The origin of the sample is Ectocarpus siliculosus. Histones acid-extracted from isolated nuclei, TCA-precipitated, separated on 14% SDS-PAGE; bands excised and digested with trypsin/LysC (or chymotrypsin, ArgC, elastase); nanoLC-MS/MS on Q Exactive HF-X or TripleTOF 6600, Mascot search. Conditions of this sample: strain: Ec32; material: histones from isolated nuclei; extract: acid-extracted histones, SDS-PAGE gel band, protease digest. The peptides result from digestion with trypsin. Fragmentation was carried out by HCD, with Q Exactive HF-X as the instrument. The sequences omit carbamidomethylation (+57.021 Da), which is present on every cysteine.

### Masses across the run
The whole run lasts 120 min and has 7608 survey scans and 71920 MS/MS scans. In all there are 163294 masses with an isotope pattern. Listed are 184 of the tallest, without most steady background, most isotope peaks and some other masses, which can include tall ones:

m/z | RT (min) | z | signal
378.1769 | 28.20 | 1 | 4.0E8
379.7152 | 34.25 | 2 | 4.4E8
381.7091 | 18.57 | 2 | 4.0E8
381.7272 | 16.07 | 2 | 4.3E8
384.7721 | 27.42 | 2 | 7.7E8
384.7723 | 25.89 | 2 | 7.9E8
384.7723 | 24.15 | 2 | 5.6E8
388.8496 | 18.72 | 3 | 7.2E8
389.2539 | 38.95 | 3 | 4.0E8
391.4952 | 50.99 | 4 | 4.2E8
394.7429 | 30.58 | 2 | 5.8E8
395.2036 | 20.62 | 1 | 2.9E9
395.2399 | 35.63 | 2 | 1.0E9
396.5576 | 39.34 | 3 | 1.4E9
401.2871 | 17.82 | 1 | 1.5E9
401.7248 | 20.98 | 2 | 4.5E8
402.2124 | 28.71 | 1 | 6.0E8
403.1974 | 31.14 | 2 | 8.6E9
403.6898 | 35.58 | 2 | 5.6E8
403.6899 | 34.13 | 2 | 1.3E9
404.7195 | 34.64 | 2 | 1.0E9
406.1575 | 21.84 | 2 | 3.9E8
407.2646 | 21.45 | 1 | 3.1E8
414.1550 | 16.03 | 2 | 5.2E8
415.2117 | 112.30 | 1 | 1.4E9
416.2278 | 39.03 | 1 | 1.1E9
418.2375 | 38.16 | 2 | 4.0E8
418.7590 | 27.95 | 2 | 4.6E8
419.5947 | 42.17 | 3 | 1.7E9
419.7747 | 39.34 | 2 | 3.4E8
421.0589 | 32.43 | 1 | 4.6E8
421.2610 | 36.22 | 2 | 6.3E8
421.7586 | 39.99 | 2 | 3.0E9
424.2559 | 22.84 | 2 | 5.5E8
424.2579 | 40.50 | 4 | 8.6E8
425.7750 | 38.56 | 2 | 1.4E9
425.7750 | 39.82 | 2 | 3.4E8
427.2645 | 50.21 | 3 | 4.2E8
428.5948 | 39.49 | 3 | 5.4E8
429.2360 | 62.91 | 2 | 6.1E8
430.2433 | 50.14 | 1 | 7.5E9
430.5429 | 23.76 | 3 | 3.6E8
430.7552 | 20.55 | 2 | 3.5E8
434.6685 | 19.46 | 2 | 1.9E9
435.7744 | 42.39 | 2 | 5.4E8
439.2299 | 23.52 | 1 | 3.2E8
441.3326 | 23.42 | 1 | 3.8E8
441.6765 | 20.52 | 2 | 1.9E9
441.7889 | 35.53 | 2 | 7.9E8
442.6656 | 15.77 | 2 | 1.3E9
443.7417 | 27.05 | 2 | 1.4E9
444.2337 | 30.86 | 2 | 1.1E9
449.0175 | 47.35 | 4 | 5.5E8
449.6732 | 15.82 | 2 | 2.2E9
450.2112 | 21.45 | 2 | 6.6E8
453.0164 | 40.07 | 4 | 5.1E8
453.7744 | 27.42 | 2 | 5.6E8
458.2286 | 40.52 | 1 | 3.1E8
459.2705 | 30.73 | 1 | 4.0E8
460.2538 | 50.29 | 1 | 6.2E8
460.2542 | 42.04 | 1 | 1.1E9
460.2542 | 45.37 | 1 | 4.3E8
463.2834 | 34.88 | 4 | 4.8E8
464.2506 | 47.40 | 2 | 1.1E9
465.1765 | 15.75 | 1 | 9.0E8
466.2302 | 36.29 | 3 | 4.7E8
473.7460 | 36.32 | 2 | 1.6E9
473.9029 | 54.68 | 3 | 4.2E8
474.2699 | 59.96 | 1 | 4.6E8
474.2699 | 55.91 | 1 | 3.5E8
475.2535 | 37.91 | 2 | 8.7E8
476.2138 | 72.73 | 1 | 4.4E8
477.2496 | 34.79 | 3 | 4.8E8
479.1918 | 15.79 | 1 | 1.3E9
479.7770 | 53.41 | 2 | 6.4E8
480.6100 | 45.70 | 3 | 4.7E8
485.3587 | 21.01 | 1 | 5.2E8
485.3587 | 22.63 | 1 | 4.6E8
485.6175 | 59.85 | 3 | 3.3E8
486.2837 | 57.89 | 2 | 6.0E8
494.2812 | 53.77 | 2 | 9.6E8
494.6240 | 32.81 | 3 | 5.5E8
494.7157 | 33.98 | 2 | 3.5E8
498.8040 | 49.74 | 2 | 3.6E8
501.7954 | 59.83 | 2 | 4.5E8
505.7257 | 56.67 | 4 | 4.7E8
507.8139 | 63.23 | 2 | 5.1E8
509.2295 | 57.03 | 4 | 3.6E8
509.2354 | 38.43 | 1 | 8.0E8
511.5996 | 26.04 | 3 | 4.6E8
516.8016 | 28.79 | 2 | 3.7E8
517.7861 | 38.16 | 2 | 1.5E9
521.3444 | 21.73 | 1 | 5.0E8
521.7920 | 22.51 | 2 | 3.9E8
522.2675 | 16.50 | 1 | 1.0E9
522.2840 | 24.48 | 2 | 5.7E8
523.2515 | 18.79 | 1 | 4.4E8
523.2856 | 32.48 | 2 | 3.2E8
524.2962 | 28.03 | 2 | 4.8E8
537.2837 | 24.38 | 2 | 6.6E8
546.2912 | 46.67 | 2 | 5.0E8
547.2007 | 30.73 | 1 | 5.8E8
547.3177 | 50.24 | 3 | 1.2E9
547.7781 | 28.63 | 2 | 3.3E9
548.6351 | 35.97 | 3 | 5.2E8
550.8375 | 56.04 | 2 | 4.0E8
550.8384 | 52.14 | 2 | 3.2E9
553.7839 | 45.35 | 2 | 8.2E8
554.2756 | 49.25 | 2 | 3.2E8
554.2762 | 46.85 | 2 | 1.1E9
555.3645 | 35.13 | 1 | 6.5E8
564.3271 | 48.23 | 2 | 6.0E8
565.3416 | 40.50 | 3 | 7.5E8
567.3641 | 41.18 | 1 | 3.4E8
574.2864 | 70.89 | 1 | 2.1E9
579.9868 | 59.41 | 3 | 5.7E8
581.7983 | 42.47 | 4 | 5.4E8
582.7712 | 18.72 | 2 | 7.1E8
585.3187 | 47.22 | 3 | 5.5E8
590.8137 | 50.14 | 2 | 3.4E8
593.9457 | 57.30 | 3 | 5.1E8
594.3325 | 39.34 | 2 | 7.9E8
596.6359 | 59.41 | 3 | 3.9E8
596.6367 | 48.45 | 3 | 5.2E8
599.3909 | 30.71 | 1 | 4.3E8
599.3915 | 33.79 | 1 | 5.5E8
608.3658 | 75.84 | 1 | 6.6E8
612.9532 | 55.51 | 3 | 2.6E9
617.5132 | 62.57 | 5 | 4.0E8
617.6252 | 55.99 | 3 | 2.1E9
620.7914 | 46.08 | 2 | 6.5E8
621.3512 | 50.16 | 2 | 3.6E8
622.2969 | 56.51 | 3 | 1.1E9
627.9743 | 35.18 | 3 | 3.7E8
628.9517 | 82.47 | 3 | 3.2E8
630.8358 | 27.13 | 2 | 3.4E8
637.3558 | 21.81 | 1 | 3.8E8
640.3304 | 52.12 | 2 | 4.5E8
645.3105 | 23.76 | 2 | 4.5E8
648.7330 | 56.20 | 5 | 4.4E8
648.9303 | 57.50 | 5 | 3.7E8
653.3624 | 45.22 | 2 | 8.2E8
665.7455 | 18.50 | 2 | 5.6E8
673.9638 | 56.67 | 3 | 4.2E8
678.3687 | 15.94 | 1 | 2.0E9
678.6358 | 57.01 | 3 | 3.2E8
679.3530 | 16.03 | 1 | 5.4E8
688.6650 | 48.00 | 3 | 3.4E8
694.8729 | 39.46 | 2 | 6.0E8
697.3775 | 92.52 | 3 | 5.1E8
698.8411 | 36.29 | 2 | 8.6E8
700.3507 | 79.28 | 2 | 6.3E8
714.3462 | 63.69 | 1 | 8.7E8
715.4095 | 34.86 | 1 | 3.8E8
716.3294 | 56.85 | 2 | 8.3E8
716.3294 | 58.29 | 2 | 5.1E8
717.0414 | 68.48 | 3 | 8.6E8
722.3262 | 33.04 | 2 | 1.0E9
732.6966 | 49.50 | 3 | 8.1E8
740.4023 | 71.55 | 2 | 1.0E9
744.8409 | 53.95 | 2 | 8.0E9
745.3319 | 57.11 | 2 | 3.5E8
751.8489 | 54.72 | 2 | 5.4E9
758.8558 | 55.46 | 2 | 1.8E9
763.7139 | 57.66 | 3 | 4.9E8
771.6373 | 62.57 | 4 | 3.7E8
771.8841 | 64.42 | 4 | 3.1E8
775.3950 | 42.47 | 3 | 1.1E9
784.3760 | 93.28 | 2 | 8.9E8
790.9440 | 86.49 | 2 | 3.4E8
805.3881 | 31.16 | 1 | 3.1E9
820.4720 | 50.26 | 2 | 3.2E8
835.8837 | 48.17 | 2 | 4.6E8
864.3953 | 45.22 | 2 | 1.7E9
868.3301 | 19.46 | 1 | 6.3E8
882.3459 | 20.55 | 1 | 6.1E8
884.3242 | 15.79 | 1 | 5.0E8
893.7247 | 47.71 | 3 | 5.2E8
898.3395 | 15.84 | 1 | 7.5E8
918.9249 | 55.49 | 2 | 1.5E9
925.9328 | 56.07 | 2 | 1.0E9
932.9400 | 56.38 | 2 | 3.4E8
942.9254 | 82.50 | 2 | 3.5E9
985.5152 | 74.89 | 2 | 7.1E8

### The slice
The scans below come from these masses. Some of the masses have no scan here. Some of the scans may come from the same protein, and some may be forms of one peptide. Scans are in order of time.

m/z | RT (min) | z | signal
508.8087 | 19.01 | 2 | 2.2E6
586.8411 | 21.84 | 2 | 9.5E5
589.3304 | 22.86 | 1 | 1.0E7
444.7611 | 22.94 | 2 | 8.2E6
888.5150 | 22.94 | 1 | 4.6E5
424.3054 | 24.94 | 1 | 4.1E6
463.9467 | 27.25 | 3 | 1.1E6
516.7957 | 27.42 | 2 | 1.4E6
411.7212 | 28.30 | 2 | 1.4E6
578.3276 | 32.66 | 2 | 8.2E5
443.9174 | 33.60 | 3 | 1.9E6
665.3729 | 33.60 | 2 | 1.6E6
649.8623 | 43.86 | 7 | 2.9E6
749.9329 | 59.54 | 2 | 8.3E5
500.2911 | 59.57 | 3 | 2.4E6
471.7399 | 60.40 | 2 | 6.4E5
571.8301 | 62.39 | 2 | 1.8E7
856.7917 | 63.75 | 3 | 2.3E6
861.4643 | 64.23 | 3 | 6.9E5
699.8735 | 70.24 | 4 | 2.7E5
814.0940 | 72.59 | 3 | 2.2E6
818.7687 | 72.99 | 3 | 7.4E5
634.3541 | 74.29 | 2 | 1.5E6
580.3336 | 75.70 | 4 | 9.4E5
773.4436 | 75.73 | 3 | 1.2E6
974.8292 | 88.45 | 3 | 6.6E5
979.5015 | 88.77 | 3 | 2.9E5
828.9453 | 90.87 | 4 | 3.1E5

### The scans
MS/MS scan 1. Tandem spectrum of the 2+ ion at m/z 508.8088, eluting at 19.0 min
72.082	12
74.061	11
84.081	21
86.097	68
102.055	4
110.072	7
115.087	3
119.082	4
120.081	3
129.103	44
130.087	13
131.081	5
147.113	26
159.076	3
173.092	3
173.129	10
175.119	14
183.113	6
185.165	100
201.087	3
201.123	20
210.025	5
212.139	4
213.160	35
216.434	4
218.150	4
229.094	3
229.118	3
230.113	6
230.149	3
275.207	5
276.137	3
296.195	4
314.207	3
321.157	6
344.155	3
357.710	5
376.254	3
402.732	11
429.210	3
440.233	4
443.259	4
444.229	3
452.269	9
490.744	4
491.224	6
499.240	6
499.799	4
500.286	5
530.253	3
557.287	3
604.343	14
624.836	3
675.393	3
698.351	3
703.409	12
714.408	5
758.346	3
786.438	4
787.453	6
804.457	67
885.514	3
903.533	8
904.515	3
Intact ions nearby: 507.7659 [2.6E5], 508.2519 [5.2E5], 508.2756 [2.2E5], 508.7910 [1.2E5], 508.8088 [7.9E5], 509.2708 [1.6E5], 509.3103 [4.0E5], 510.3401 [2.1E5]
Ion assignments: 72.082 -> Imm-V | 74.061 -> Imm-T | 84.081 -> Imm-K-NH3 | 86.097 -> Imm-L/I | 129.103 -> y1-H2O | 130.087 -> y1-NH3 | 147.113 -> y1 | 173.129 -> int(VT-CO) | 183.113 -> int(VT-H2O) | 185.165 -> a2 | 201.123 -> int(VT) | 212.139 -> int(TK-H2O) | 213.160 -> b2 | 229.094 -> int(NN) | 230.149 -> int(TK) | 275.207 -> y2 | 296.195 -> b3-H2O | 314.207 -> b3 | 376.254 -> y3 | 402.732 -> y7^2 | 429.210 -> int(TVNN) | 443.259 -> y8-H2O^2 | 452.269 -> y8^2 | 499.799 -> p-H2O^2 | 604.343 -> y5 | 703.409 -> y6 | 804.457 -> y7 | 885.514 -> y8-H2O | 903.533 -> y8
Top hit: IVTVNNTKK
P(correct): 99%

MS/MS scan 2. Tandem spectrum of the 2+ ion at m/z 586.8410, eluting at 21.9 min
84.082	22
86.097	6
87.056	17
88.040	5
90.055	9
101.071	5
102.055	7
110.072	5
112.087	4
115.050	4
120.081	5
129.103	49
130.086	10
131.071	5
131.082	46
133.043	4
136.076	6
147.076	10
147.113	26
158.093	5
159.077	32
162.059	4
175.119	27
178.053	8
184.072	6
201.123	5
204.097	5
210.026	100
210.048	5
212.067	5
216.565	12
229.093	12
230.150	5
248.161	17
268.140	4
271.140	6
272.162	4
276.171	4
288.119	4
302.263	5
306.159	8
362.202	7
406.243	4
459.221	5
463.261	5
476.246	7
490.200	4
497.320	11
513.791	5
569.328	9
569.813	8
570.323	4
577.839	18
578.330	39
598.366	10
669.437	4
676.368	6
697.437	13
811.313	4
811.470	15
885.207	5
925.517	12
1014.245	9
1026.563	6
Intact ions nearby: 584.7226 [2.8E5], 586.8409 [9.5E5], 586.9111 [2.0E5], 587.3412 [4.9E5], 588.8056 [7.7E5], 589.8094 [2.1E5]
Ion assignments: 84.082 -> Imm-K-NH3 | 86.097 -> Imm-L/I | 87.056 -> Imm-N | 101.071 -> a1 | 112.087 -> Imm-R-NH3 | 129.103 -> y1-H2O | 130.086 -> y1-NH3 | 147.113 -> y1 | 230.150 -> y2-H2O | 248.161 -> y2 | 268.140 -> b2-NH3 | 362.202 -> y3 | 406.243 -> b7^2 | 459.221 -> y4-NH3 | 463.261 -> b8^2 | 476.246 -> y4 | 497.320 -> b4 | 513.791 -> b9^2 | 577.839 -> p-H2O^2 | 578.330 -> p-NH3^2 | 598.366 -> b5 | 669.437 -> a6 | 676.368 -> y6 | 697.437 -> b6 | 811.470 -> b7 | 925.517 -> b8 | 1026.563 -> b9
Top hit: QRIVTVNNTK
P(correct): 99%

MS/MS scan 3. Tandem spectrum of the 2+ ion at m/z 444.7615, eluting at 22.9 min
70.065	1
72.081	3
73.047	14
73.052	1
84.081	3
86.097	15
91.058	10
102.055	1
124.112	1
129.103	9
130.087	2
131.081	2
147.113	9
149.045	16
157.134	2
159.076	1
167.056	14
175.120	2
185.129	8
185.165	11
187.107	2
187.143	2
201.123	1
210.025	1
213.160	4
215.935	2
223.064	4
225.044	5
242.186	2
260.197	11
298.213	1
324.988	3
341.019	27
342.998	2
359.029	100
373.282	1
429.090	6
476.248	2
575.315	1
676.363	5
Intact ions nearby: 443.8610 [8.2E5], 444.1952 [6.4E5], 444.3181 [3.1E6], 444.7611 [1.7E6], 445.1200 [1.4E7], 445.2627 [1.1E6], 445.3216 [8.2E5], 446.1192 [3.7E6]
Compared with scan 1, this peptide measures about 128.09 Da lighter. Recurring here: scan 1's b2 and y1. Moved by the same mass: that scan's y5 to 476.248 (y4 here), y6 to 575.315 (y5 here), y7 to 676.363 (y6 here).
Ion assignments: 72.081 -> Imm-V | 84.081 -> Imm-K-NH3 | 86.097 -> Imm-L/I | 129.103 -> y1-H2O | 130.087 -> y1-NH3 | 147.113 -> y1 | 185.165 -> a2 | 213.160 -> b2 | 476.248 -> y4 | 575.315 -> y5 | 676.363 -> y6
Top hit: IVTVNNTK
P(correct): 98%

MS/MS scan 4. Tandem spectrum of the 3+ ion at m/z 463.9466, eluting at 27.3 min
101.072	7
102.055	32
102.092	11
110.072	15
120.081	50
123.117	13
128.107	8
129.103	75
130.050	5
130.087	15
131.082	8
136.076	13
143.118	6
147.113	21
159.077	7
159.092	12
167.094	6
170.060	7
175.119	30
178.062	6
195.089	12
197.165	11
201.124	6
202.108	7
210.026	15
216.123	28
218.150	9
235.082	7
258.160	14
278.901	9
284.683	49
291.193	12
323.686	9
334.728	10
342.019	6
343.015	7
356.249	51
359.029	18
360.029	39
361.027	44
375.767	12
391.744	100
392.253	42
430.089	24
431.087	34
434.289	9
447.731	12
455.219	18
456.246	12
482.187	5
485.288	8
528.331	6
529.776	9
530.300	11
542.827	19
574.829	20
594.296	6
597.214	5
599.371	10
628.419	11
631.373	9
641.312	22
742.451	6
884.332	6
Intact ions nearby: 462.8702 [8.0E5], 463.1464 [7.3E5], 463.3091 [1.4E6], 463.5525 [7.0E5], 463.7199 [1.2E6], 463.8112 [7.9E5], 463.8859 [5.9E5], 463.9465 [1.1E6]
Ion assignments: 129.103 -> y1-H2O | 130.087 -> y1-NH3 | 147.113 -> y1 | 201.124 -> y2-NH3 | 218.150 -> y2 | 258.160 -> b5^2 | 542.827 -> y11-CH4SO^2 | 574.829 -> y11^2 | 599.371 -> y12-CH4SO^2 | 631.373 -> y12^2
Top hit: KITTAM[Oxidation]RLVAAAK
P(correct): 90%

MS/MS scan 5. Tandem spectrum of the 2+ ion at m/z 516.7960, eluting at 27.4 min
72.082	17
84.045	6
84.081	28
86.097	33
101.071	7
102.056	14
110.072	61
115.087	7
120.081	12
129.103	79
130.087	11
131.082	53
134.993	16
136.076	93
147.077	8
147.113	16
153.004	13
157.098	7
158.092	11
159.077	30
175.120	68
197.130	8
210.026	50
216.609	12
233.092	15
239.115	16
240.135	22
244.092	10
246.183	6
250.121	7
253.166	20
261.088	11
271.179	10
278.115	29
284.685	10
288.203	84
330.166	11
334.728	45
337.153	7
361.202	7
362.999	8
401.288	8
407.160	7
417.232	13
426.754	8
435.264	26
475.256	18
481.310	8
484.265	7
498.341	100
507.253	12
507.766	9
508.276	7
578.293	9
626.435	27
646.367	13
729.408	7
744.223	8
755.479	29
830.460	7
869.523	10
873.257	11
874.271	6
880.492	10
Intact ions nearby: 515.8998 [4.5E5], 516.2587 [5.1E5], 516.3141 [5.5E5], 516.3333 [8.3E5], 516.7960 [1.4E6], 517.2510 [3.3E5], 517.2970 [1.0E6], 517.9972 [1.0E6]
Ion assignments: 84.045 -> Imm-E-H2O | 84.081 -> Imm-K-NH3 | 86.097 -> Imm-L/I | 102.056 -> Imm-E | 136.076 -> Imm-Y | 158.092 -> y1-NH3 | 175.120 -> y1 | 244.092 -> int(NE) | 250.121 -> a2 | 261.088 -> b2-NH3 | 271.179 -> y2-NH3 | 278.115 -> b2 | 288.203 -> y2 | 401.288 -> y3 | 407.160 -> b3 | 426.754 -> y7-NH3^2 | 435.264 -> y7^2 | 481.310 -> y4-NH3 | 498.341 -> y4 | 626.435 -> y5 | 755.479 -> y6 | 869.523 -> y7
Top hit: YNEKPLLR
P(correct): 99%

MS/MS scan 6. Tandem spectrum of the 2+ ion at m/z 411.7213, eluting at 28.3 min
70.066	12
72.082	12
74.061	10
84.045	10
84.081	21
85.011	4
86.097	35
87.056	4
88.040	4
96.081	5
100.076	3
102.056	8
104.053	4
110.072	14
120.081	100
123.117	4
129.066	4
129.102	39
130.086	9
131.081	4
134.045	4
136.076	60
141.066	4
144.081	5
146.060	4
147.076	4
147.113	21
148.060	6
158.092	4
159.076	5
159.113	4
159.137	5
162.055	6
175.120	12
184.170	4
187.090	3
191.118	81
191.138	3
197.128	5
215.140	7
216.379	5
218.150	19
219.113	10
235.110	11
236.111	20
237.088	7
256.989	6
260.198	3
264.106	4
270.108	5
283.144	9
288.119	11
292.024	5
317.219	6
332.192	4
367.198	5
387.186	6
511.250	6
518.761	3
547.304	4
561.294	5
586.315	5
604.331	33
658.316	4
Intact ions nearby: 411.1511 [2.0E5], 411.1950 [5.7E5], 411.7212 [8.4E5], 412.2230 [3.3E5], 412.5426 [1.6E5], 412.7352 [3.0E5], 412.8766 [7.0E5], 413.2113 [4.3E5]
Ion assignments: 72.082 -> Imm-V | 74.061 -> Imm-T | 84.045 -> Imm-E-H2O | 84.081 -> Imm-K-NH3 | 102.056 -> Imm-E | 120.081 -> Imm-F | 129.102 -> y1-H2O | 130.086 -> y1-NH3 | 131.081 -> int(GT-CO) | 141.066 -> int(GT-H2O) | 147.113 -> y1 | 159.076 -> int(GT) | 191.118 -> a2 | 218.150 -> y2 | 219.113 -> b2 | 270.108 -> int(GTE-H2O) | 288.119 -> int(GTE) | 317.219 -> y3 | 367.198 -> y7-H2O^2 | 387.186 -> int(GTEV) | 547.304 -> y5 | 586.315 -> y6-H2O | 604.331 -> y6 | 658.316 -> b7-H2O
Top hit: AFGTEVAK
P(correct): 99%

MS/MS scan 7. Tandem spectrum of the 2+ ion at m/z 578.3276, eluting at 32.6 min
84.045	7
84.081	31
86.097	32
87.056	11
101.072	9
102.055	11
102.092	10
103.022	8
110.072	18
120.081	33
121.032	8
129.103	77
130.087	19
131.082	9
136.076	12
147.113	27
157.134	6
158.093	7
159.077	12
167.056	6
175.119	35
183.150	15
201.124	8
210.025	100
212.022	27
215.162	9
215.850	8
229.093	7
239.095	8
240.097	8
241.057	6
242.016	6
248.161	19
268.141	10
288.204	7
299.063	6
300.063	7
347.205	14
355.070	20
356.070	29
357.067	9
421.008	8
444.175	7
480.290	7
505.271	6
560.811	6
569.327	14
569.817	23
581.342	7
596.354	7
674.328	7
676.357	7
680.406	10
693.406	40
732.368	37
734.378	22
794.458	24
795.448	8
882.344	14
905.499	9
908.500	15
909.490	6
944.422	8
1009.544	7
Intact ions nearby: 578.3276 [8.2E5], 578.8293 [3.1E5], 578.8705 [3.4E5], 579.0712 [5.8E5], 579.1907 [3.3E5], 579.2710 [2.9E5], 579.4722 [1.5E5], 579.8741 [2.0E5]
Compared with scan 2, the neutral mass is about 17.03 Da lighter. Shared peaks include that scan's y1, y2 and y6. Shifted by that mass: that scan's b4 to 480.290, b5 to 581.342, b6 to 680.406, b7 to 794.458, b8 to 908.500.
Ion assignments: 84.045 -> a1 | 84.081 -> Imm-K-NH3 | 86.097 -> Imm-L/I | 87.056 -> Imm-N | 101.072 -> Imm-Q | 129.103 -> y1-H2O | 130.087 -> y1-NH3 | 147.113 -> y1 | 248.161 -> y2 | 268.141 -> b2 | 480.290 -> b4 | 505.271 -> b9^2 | 569.327 -> p-H2O^2 | 569.817 -> p-NH3^2 | 581.342 -> b5 | 676.357 -> y6 | 680.406 -> b6 | 794.458 -> b7 | 908.500 -> b8 | 1009.544 -> b9
Top hit: [Gln->pyro-Glu]-QRIVTVNNTK
P(correct): 99%

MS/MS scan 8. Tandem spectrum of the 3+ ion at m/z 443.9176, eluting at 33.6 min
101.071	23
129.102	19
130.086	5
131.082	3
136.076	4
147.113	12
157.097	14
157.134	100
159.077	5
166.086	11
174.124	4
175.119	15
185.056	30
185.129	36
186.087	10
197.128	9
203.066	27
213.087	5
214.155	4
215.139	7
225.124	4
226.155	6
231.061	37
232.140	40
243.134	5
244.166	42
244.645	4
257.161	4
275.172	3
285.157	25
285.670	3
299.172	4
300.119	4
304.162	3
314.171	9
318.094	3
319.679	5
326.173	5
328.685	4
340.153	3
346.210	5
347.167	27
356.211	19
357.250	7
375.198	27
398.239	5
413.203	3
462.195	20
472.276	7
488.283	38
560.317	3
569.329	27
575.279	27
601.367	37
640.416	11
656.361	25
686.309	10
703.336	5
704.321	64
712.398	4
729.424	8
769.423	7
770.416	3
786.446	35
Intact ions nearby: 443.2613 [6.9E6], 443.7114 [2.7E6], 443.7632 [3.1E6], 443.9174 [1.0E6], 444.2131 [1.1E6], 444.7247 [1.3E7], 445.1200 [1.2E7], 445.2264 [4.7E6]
Ion assignments: 101.071 -> Imm-Q | 129.102 -> y1-H2O | 130.086 -> y1-NH3 | 131.082 -> a2 | 147.113 -> y1 | 159.077 -> b2 | 257.161 -> y3-H2O | 275.172 -> y3 | 328.685 -> y7-NH3^2 | 346.210 -> y4 | 656.361 -> y7-NH3
Top hit: TGQIEKDIVAGAK
P(correct): 90%
Likely also present: VGQLIAER [z=2] - 157.097 -> b2 | 175.119 -> y1 | 285.157 -> b3 | 304.162 -> y2 | 375.198 -> y3 | 398.239 -> b4 | 488.283 -> y4 | 601.367 -> y5 | 729.424 -> y6 | 786.446 -> y7

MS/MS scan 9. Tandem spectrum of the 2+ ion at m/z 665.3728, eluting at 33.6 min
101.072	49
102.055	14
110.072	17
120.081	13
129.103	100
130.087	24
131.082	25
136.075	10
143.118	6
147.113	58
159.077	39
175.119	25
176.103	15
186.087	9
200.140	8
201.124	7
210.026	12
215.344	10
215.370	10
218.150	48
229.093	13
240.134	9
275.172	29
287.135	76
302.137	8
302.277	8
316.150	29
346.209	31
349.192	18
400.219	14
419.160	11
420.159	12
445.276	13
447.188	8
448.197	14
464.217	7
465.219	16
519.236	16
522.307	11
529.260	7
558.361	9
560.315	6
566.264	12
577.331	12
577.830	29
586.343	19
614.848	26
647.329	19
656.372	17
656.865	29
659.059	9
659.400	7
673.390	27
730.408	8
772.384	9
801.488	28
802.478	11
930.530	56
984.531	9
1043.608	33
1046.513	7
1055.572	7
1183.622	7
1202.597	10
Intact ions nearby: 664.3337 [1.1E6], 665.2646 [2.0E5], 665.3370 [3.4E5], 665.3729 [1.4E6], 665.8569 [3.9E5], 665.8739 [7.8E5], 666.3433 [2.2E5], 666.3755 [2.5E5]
The same neutral mass as scan 8, in a different charge state and at about the same time. Shared peaks include that scan's b2, y1, y3 and y4.
Ion assignments: 101.072 -> Imm-Q | 102.055 -> Imm-E | 129.103 -> y1-H2O | 130.087 -> y1-NH3 | 131.082 -> a2 | 147.113 -> y1 | 159.077 -> b2 | 186.087 -> int(GQ) | 200.140 -> y2-H2O | 201.124 -> y2-NH3 | 218.150 -> y2 | 275.172 -> y3 | 287.135 -> b3 | 346.209 -> y4 | 400.219 -> b4 | 445.276 -> y5 | 522.307 -> y10^2 | 529.260 -> b5 | 558.361 -> y6 | 577.331 -> y11-H2O^2 | 577.830 -> y11-NH3^2 | 586.343 -> y11^2 | 614.848 -> y12^2 | 656.372 -> p-H2O^2 | 656.865 -> p-NH3^2 | 673.390 -> y7 | 772.384 -> b7 | 801.488 -> y8 | 930.530 -> y9 | 984.531 -> b9 | 1043.608 -> y10 | 1055.572 -> b10 | 1183.622 -> b12
Top hit: TGQIEKDIVAGAK
P(correct): 99%

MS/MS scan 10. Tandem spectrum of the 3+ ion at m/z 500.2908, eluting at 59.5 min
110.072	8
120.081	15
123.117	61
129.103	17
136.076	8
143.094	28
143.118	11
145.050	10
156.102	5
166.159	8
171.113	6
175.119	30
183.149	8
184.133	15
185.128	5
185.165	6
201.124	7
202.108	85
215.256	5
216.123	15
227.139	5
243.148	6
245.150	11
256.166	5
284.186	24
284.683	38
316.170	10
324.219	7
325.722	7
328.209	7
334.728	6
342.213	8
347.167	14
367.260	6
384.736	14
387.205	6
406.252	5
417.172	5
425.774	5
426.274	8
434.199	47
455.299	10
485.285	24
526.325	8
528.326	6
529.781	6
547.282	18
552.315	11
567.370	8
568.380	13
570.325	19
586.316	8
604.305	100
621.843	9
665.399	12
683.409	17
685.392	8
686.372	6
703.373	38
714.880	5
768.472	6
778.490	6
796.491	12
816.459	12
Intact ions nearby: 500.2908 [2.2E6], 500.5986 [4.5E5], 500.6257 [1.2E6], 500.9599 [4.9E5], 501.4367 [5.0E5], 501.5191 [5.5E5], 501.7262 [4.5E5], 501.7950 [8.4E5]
Ion assignments: 175.119 -> y1 | 201.124 -> a2 | 342.213 -> int(VKN) | 347.167 -> y3 | 417.172 -> y4-NH3 | 434.199 -> y4 | 455.299 -> int(KNVL) | 547.282 -> y5 | 552.315 -> b5-H2O | 570.325 -> b5 | 604.305 -> y6 | 665.399 -> b6-H2O | 683.409 -> b6 | 703.373 -> y7 | 778.490 -> b7-H2O | 796.491 -> b7 | 816.459 -> y8
Top hit: EVKNVLLVGLSGDR
P(correct): 99%

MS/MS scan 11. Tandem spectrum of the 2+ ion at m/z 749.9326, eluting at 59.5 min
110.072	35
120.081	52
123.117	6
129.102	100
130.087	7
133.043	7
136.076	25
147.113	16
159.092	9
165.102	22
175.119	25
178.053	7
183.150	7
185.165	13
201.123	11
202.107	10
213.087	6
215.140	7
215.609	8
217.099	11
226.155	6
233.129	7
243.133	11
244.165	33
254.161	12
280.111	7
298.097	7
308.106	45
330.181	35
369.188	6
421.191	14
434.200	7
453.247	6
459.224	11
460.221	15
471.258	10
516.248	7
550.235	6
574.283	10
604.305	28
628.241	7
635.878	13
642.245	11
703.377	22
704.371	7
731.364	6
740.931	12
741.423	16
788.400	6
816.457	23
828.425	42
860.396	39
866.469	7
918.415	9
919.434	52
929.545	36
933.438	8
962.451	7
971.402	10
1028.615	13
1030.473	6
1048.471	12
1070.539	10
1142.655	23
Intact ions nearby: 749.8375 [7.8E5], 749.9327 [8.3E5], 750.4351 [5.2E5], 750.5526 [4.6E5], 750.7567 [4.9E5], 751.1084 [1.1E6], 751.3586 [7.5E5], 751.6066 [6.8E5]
Same neutral mass as scan 10, at another charge and at about the same time. The peaks in common include that scan's y1, y4, y6, y7 and y8.
Ion assignments: 175.119 -> y1 | 201.123 -> a2 | 434.200 -> y4 | 453.247 -> b4-H2O | 471.258 -> b4 | 604.305 -> y6 | 635.878 -> y12^2 | 703.377 -> y7 | 740.931 -> p-H2O^2 | 741.423 -> p-NH3^2 | 816.457 -> y8 | 929.545 -> y9 | 1028.615 -> y10 | 1142.655 -> y11
Top hit: EVKNVLLVGLSGDR
P(correct): 99%

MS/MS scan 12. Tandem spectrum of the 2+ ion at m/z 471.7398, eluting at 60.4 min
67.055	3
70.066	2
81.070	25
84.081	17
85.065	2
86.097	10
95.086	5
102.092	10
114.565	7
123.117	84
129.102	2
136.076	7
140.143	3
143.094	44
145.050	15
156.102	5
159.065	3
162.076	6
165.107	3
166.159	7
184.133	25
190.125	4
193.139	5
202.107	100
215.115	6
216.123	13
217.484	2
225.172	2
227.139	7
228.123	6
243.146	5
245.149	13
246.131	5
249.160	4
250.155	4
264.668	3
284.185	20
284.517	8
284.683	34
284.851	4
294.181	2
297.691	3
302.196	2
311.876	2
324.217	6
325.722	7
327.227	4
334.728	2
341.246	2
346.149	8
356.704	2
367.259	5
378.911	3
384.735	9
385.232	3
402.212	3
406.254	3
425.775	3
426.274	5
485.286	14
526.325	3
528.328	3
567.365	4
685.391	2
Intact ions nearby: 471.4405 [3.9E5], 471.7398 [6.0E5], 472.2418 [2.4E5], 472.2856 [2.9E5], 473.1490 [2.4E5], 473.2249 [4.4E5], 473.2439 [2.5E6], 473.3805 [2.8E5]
Ion assignments: 84.081 -> Imm-K-NH3 | 86.097 -> Imm-L/I | 129.102 -> y1-H2O | 136.076 -> Imm-Y | 249.160 -> a2 | 294.181 -> y2
Top hit: LYEGWFK
P(correct): 60%

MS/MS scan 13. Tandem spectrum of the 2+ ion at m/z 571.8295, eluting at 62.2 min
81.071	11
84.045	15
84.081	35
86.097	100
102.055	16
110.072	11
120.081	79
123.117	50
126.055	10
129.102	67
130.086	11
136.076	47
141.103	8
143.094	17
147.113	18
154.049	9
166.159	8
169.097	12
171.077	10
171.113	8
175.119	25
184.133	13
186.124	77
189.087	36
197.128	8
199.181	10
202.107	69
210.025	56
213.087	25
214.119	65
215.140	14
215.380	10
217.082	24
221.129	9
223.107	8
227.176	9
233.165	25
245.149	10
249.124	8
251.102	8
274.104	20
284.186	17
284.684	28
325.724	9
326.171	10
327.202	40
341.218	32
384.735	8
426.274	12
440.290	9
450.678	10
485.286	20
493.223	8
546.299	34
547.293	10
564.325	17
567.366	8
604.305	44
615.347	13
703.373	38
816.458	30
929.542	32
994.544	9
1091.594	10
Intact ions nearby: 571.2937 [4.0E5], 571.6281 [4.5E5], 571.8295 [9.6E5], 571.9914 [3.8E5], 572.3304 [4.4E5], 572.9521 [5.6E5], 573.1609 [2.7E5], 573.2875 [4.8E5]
Against scan 10, this peptide measures about 356.21 Da lighter. Recurring here: scan 10's y1, y6, y7 and y8. Moved by the same mass: scan 10's b5 to 214.119 (b2 here), b6 to 327.202 (b3 here), b7 to 440.290 (b4 here).
Ion assignments: 86.097 -> Imm-L/I | 175.119 -> y1 | 186.124 -> a2 | 214.119 -> b2 | 327.202 -> b3 | 440.290 -> b4 | 604.305 -> y6 | 703.373 -> y7 | 816.458 -> y8 | 929.542 -> y9
Top hit: NVLLVGLSGDR
P(correct): 99%

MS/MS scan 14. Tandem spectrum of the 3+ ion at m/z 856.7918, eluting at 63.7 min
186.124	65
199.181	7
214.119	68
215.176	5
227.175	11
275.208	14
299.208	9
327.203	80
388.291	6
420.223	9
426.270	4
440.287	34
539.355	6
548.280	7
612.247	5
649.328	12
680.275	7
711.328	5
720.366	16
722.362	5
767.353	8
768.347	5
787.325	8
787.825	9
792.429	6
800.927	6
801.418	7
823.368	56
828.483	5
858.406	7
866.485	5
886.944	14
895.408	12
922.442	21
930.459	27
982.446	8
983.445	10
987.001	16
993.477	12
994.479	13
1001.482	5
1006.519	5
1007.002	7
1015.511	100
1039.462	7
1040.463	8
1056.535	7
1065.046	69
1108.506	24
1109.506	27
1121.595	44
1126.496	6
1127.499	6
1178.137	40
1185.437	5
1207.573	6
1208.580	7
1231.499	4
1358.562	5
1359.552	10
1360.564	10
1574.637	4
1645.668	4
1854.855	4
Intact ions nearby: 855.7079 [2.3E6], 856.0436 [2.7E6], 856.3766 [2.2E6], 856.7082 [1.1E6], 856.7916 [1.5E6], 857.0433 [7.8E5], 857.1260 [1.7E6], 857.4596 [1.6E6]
Relative to scan 13, this peptide measures about 1425.71 Da heavier. The peaks in common include scan 13's b2, b3 and b4.
Ion assignments: 186.124 -> a2 | 199.181 -> int(LL-CO) | 214.119 -> b2 | 227.175 -> int(LL) | 275.208 -> y2 | 299.208 -> a3 | 327.203 -> b3 | 388.291 -> y3 | 440.287 -> b4 | 539.355 -> b5 | 800.927 -> y14^2 | 886.944 -> y16^2 | 987.001 -> y18^2 | 1007.002 -> y19-NH3^2 | 1015.511 -> y19^2 | 1056.535 -> y20-NH3^2 | 1065.046 -> y20^2 | 1121.595 -> y21^2 | 1178.137 -> y22^2
Top hit: NVLLVGLSGDRGLCGAYNSYAIKK
P(correct): 90%

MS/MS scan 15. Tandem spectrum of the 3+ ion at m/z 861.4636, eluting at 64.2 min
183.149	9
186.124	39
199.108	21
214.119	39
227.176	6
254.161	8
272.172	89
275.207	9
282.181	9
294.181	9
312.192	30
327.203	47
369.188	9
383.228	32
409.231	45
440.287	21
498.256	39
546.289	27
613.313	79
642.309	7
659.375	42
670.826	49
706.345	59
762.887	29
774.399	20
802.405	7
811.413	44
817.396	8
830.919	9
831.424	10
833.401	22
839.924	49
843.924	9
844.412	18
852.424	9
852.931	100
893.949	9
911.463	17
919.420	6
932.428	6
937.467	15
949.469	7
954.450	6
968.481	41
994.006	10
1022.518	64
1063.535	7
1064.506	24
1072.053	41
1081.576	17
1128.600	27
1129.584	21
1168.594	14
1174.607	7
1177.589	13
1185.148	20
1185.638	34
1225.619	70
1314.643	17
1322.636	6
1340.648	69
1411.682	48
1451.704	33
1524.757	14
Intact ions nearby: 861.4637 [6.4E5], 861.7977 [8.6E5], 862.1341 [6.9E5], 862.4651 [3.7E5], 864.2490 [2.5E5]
Compared with scan 14, the neutral mass is about 14.02 Da heavier. Shared peaks include scan 14's b2, b3, b4 and y2. Shifted by that mass, divided by the ion's charge: scan 14's y16^2 to 893.949, y18^2 to 994.006, y19^2 to 1022.518, y20^2 to 1072.053, y21^2 to 1128.600.
Ion assignments: 186.124 -> a2 | 214.119 -> b2 | 275.207 -> y2 | 327.203 -> b3 | 440.287 -> b4 | 893.949 -> y16^2 | 994.006 -> y18^2 | 1022.518 -> y19^2 | 1063.535 -> y20-NH3^2 | 1072.053 -> y20^2 | 1128.600 -> y21^2
Top hit: NVLLVGLSGDR[Methyl]GLCGAYNSYAIKK
P(correct): 75%
Next best: NVLLVGLSGDRGLCGAYNSYAIK[Methyl]K - 15%

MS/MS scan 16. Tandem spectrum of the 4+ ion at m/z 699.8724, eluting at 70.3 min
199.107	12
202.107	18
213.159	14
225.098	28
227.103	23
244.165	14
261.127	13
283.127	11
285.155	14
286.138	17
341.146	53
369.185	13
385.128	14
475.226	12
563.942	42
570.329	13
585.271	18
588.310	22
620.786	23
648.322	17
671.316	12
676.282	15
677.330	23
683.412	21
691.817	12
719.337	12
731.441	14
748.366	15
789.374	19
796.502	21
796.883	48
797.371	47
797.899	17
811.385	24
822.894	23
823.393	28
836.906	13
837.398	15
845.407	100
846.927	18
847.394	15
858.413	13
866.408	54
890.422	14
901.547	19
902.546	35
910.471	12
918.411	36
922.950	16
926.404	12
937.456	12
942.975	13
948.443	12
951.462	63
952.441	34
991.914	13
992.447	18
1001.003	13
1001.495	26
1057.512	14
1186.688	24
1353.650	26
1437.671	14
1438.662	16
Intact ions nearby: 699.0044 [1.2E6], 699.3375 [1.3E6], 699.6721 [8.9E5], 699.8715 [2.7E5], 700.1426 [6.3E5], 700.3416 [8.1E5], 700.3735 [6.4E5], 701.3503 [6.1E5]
Compared with scan 10, the neutral mass is about 1297.61 Da heavier. Recurring here: that scan's b5, b6 and b7.
Ion assignments: 570.329 -> b5 | 683.412 -> b6 | 796.502 -> b7 | 822.894 -> y15^2 | 823.393 -> y15^2 13C | 866.408 -> y16^2 | 922.950 -> y17^2 | 951.462 -> y18^2 | 1001.003 -> y19^2
Top hit: EVKNVLLVGLSGDRGLCGAYNSYAIK
P(correct): 90%

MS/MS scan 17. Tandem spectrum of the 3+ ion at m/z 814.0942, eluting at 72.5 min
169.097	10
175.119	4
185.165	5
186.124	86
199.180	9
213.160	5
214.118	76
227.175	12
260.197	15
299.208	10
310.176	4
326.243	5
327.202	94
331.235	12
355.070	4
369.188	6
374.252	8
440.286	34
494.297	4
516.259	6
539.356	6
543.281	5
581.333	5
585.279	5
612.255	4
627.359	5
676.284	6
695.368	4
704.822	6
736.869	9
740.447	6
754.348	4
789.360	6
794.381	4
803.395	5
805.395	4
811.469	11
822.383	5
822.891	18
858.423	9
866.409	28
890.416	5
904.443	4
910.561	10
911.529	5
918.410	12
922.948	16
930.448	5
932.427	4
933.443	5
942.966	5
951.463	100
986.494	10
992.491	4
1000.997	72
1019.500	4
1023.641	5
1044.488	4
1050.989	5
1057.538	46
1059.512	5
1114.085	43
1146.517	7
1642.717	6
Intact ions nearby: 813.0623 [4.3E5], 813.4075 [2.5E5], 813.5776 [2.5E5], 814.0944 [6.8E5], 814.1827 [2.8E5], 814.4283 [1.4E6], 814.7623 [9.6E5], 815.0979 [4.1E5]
Against scan 14, this peptide measures about 128.09 Da lighter. The peaks in common include that scan's b2, b3, b4 and b5. Shifted by that mass, divided by the ion's charge: that scan's y3 to 260.197 (y2 here), y14^2 to 736.869 (y13^2 here), y16^2 to 822.891 (y15^2 here), y18^2 to 922.948 (y17^2 here), y19^2 to 951.463 (y18^2 here).
Ion assignments: 185.165 -> int(VL-CO) | 186.124 -> a2 | 199.180 -> int(LL-CO) | 213.160 -> int(VL) | 214.118 -> b2 | 227.175 -> int(LL) | 260.197 -> y2 | 299.208 -> a3 | 310.176 -> b3-NH3 | 326.243 -> int(VLL) | 327.202 -> b3 | 331.235 -> y3 | 440.286 -> b4 | 494.297 -> y4 | 539.356 -> b5 | 581.333 -> y5 | 695.368 -> y6 | 736.869 -> y13^2 | 794.381 -> y14^2 | 822.891 -> y15^2 | 866.409 -> y16^2 | 922.948 -> y17^2 | 951.463 -> y18^2 | 986.494 -> y9 | 992.491 -> y19-NH3^2 | 1000.997 -> y19^2 | 1057.538 -> y20^2 | 1114.085 -> y21^2 | 1146.517 -> y10
Top hit: NVLLVGLSGDRGLCGAYNSYAIK
P(correct): 99%

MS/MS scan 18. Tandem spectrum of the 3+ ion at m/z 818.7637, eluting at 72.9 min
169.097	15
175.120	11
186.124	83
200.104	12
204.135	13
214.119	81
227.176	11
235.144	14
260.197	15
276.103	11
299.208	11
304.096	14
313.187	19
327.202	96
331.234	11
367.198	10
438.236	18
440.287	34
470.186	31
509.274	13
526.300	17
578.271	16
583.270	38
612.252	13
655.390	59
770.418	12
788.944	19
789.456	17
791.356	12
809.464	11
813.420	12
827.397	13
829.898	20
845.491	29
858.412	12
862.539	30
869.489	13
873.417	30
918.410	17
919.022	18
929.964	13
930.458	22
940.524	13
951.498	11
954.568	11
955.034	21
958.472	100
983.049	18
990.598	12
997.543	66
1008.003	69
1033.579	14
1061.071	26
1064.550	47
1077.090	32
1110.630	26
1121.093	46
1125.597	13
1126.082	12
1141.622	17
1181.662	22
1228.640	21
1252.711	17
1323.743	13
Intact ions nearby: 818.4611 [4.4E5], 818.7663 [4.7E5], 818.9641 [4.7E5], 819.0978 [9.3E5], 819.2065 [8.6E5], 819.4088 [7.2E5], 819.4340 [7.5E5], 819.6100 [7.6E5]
Compared with scan 17, this peptide measures about 14.01 Da heavier. Recurring here: scan 17's b2, b3, b4, y2 and y3. Moved by the same mass, divided by the ion's charge: that scan's y15^2 to 829.898, y16^2 to 873.417, y17^2 to 929.964, y18^2 to 958.472, y19^2 to 1008.003.
Ion assignments: 186.124 -> a2 | 214.119 -> b2 | 227.176 -> int(LL) | 260.197 -> y2 | 299.208 -> a3 | 327.202 -> b3 | 331.234 -> y3 | 440.287 -> b4 | 829.898 -> y15^2 | 873.417 -> y16^2 | 929.964 -> y17^2 | 930.458 -> y17^2 13C | 958.472 -> y18^2 | 1008.003 -> y19^2 | 1064.550 -> y20^2 | 1121.093 -> y21^2
Top hit: NVLLVGLSGDR[Methyl]GLCGAYNSYAIK
P(correct): 90%
Likely also present: QALAAAIGAVDPALAQR [z=2] - 175.120 -> y1 | 200.104 -> b2 | 313.187 -> b3 | 526.300 -> b6 | 655.390 -> y6 | 770.418 -> y7 | 869.489 -> y8 | 940.524 -> y9 | 997.543 -> y10 | 1110.630 -> y11 | 1181.662 -> y12 | 1323.743 -> y14

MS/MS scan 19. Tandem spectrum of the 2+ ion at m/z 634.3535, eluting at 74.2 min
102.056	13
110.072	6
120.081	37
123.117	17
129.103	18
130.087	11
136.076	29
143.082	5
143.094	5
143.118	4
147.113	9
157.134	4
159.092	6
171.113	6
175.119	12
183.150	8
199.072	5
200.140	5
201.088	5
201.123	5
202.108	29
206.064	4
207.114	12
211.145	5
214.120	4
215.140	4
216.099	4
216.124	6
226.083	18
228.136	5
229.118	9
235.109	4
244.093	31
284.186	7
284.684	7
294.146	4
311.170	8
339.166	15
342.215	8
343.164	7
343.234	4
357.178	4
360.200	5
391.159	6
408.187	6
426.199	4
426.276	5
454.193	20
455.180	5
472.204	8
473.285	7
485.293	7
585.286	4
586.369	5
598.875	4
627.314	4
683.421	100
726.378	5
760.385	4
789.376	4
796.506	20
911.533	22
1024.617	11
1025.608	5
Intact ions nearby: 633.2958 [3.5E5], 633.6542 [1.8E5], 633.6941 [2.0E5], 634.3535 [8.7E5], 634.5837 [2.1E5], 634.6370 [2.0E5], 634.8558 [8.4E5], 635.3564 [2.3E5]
Ion assignments: 102.056 -> a1 | 175.119 -> y1 | 183.150 -> int(LP-CO) | 200.140 -> int(NL-CO) | 201.123 -> int(LD-CO) | 211.145 -> int(LP) | 216.099 -> a2 | 226.083 -> b2-H2O | 228.136 -> int(NL) | 229.118 -> int(LD) | 244.093 -> b2 | 339.166 -> b3-H2O | 342.215 -> y6^2 | 343.164 -> int(NLD) | 357.178 -> b3 | 360.200 -> y3 | 454.193 -> b4-H2O | 455.180 -> b4-NH3 | 472.204 -> b4 | 473.285 -> y4 | 585.286 -> b5 | 586.369 -> y5 | 683.421 -> y6 | 796.506 -> y7 | 911.533 -> y8 | 1024.617 -> y9
Top hit: ENLDLPLLNAR
P(correct): 99%

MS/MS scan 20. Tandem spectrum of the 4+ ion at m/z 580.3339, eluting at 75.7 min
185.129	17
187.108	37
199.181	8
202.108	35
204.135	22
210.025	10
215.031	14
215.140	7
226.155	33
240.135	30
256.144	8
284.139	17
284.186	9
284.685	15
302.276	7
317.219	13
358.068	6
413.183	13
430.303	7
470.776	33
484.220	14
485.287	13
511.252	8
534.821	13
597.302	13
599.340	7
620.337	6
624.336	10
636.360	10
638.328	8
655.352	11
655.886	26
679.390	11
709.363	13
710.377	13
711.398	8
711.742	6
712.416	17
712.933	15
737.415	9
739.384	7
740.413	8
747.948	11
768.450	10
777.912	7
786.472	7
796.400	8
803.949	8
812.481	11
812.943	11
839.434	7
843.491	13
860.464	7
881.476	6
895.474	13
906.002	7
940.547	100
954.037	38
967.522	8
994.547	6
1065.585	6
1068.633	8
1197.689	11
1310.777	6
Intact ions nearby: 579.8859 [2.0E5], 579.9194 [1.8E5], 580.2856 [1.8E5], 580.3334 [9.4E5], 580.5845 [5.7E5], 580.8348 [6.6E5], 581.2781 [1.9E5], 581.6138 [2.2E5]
Ion assignments: 185.129 -> int(AL) | 187.108 -> b2 | 204.135 -> y2 | 226.155 -> int(PK) | 256.144 -> int(PW-CO) | 284.139 -> int(PW) | 317.219 -> y3 | 413.183 -> int(PWE) | 430.303 -> y4 | 470.776 -> y10^2 | 484.220 -> int(PWEA) | 511.252 -> int(PGGGLE) | 534.821 -> y11^2 | 597.302 -> int(PWEAL) | 599.340 -> y12^2 | 636.360 -> y18^3 | 638.328 -> int(PKPWE) | 655.886 -> y13^2 | 709.363 -> int(PKPWEA) | 711.398 -> y20^3 | 712.416 -> y14^2 | 740.413 -> y21^3 | 747.948 -> y15^2 | 768.450 -> y8-H2O | 786.472 -> y8 | 803.949 -> y16-NH3^2 | 812.481 -> y16^2 | 843.491 -> y9 | 895.474 -> b8 | 940.547 -> y10 | 954.037 -> y18^2 | 1068.633 -> y11 | 1197.689 -> y12 | 1310.777 -> y13
Top hit: VSPKPWEALLEKPGGGLEILGK
P(correct): 99%

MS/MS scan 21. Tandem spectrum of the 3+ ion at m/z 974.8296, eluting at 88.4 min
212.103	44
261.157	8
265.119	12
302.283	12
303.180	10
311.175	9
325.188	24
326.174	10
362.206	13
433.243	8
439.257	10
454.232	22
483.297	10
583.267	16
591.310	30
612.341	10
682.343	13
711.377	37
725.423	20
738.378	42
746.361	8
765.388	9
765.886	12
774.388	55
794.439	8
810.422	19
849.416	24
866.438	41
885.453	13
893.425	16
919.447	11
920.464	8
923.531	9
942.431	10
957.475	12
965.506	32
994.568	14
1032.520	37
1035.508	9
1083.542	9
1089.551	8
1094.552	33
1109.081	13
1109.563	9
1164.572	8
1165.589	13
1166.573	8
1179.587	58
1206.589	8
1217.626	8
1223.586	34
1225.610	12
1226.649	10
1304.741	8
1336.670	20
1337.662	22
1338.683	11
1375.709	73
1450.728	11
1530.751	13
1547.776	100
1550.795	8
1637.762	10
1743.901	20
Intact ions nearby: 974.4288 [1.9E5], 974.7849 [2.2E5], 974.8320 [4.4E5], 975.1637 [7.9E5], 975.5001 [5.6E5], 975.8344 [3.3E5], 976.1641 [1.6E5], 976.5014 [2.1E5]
Ion assignments: 212.103 -> int(PN) | 261.157 -> y2 | 311.175 -> int(VPN) | 325.188 -> int(PNL) | 326.174 -> int(PVE) | 362.206 -> y3 | 433.243 -> y4 | 439.257 -> int(PVEI) | 454.232 -> int(PNLE) | 483.297 -> b5 | 591.310 -> y6 | 612.341 -> b6 | 682.343 -> int(PNLEEV) | 725.423 -> b7 | 738.378 -> y7 | 746.361 -> int(PVEICF) | 765.388 -> y14-H2O^2 | 765.886 -> y14-NH3^2 | 774.388 -> y14^2 | 849.416 -> y8-NH3 | 866.438 -> y8 | 885.453 -> b8 | 965.506 -> y9 | 1032.520 -> b9 | 1094.552 -> y10 | 1166.573 -> b20^2 | 1179.587 -> b10 | 1223.586 -> y11 | 1336.670 -> y12 | 1337.662 -> y12 13C | 1375.709 -> b12 | 1450.728 -> y13 | 1530.751 -> y14-NH3 | 1547.776 -> y14 | 1743.901 -> y16
Top hit: TGKPVEICFFPVPNLEEVQFGTATNK
P(correct): 99%

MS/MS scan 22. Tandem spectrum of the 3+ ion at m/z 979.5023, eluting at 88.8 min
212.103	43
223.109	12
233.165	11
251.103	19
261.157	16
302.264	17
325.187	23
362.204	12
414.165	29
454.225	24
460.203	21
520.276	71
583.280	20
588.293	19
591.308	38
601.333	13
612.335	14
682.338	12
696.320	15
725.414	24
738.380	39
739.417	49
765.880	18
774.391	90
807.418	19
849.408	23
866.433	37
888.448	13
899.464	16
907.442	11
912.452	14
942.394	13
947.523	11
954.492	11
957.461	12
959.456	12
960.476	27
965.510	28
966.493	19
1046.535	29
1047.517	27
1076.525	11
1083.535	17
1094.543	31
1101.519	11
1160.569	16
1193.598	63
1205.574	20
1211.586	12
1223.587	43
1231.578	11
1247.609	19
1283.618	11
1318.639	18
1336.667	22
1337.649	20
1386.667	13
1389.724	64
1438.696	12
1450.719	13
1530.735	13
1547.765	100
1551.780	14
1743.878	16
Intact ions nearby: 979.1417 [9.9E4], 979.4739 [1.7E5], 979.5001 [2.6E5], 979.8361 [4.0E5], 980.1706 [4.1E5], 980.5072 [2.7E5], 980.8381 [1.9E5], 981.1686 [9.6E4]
Compared with scan 21, the neutral mass is about 14.02 Da heavier. Shared peaks include scan 21's y9, y10, y11, y12, y13, y14, y14^2 and y16. Shifted by that mass: scan 21's b8 to 899.464, b9 to 1046.535, b10 to 1193.598, b12 to 1389.724.
Ion assignments: 212.103 -> int(PN) | 261.157 -> y2 | 325.187 -> int(PNL) | 362.204 -> y3 | 588.293 -> b10-H2O^2 | 591.308 -> y6 | 682.338 -> int(PNLEEV) | 738.380 -> y7 | 765.880 -> y14-NH3^2 | 774.391 -> y14^2 | 849.408 -> y8-NH3 | 866.433 -> y8 | 899.464 -> b8 | 965.510 -> y9 | 1046.535 -> b9 | 1076.525 -> y10-H2O | 1094.543 -> y10 | 1193.598 -> b10 | 1205.574 -> y11-H2O | 1211.586 -> y21-H2O^2 | 1223.587 -> y11 | 1318.639 -> y23^2 | 1336.667 -> y12 | 1386.667 -> b25-H2O^2 | 1389.724 -> b12 | 1450.719 -> y13 | 1530.735 -> y14-NH3 | 1547.765 -> y14 | 1743.878 -> y16
Top hit: TGK[Methyl]PVEICFFPVPNLEEVQFGTATNK
P(correct): 99%

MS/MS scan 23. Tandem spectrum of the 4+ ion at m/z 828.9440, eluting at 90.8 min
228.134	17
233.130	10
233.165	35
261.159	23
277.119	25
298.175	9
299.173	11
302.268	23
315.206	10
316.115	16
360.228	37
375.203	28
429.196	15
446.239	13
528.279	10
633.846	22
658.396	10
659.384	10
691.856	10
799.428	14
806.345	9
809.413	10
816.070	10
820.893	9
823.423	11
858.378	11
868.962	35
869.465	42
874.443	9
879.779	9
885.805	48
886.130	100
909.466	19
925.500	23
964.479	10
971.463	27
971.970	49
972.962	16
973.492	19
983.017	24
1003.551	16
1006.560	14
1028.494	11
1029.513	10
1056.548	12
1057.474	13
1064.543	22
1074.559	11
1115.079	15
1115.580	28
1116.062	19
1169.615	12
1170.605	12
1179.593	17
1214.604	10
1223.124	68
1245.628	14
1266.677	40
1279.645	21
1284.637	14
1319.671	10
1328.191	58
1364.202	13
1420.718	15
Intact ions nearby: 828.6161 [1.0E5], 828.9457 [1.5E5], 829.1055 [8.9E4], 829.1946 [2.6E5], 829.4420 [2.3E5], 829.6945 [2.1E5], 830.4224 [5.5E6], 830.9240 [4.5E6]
Ion assignments: 228.134 -> int(LGG) | 298.175 -> int(PLS) | 360.228 -> b3 | 375.203 -> int(FLN) | 446.239 -> int(FLNA) | 658.396 -> b6 | 799.428 -> y6 | 868.962 -> y15^2 | 869.465 -> y15^2 13C | 885.805 -> y23^3 | 909.466 -> y24^3 | 925.500 -> y16^2 | 983.017 -> y17^2 | 1006.560 -> b19-NH3^2 | 1056.548 -> y8 | 1064.543 -> y18^2 | 1115.079 -> y19^2 | 1115.580 -> y19^2 13C | 1169.615 -> y9 | 1170.605 -> y20-H2O^2 | 1179.593 -> y20^2 | 1214.604 -> y21-NH3^2 | 1223.124 -> y21^2 | 1279.645 -> y22^2 | 1284.637 -> y10 | 1319.671 -> y23-NH3^2 | 1328.191 -> y23^2 | 1420.718 -> y25^2
Top hit: VIFLNAPLSETYDLGGPLKDLEQGYYLKR
P(correct): 99%

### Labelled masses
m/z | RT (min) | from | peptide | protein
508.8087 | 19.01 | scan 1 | IVTVNNTKK | ATP
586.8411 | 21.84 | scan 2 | QRIVTVNNTK | ATP
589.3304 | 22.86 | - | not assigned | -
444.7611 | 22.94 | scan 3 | IVTVNNTK | ATP
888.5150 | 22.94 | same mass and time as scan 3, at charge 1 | IVTVNNTK | ATP
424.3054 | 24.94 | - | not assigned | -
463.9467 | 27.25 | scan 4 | KITTAM[Oxidation]RLVAAAK | ATP
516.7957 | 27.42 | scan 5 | YNEKPLLR | Immunophilin (D7FZ58)
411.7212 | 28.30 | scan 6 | AFGTEVAK | Immunophilin (D7FZ58)
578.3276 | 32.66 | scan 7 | [Gln->pyro-Glu]-QRIVTVNNTK | ATP
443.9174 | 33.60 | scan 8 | TGQIEKDIVAGAK | Immunophilin (D7FZ58)
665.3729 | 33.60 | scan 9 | TGQIEKDIVAGAK | Immunophilin (D7FZ58)
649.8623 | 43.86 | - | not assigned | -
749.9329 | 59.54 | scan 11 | EVKNVLLVGLSGDR | ATP
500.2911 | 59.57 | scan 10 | EVKNVLLVGLSGDR | ATP
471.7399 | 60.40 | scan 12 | LYEGWFK (uncertain) | Immunophilin (D7FZ58), if the peptide is right
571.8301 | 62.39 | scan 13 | NVLLVGLSGDR | ATP
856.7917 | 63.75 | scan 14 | NVLLVGLSGDRGLCGAYNSYAIKK | ATP
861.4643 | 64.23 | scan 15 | NVLLVGLSGDR[Methyl]GLCGAYNSYAIKK (site uncertain) | ATP
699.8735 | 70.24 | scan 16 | EVKNVLLVGLSGDRGLCGAYNSYAIK | ATP
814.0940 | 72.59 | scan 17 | NVLLVGLSGDRGLCGAYNSYAIK | ATP
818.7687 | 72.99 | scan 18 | NVLLVGLSGDR[Methyl]GLCGAYNSYAIK | ATP
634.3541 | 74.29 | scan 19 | ENLDLPLLNAR | ATP
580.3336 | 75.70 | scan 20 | VSPKPWEALLEKPGGGLEILGK | Immunophilin (D7FZ58)
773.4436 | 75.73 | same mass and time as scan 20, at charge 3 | VSPKPWEALLEKPGGGLEILGK | Immunophilin (D7FZ58)
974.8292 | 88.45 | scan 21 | TGKPVEICFFPVPNLEEVQFGTATNK | Immunophilin (D7FZ58)
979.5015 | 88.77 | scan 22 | TGK[Methyl]PVEICFFPVPNLEEVQFGTATNK | Immunophilin (D7FZ58)
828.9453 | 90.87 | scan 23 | VIFLNAPLSETYDLGGPLKDLEQGYYLKR | Immunophilin (D7FZ58)

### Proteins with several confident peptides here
- Scans 1, 2, 3, 4, 7, 10, 11, 13, 14, 15, 16, 17, 18 and 19: 10 peptides of ATP synthase gamma chain, chloroplastic (ATP, D8LBF0). These scans cover residues 64-86 and 118-155 of its 376 residues.
- Scans 5, 6, 8, 9, 20, 21, 22 and 23: 6 peptides of Immunophilin (Esi_0355_0021, D7FZ58). These scans cover residues 67-79, 84-117, 218-246 and 255-284 of its 315 residues. Scan 12 may belong here too.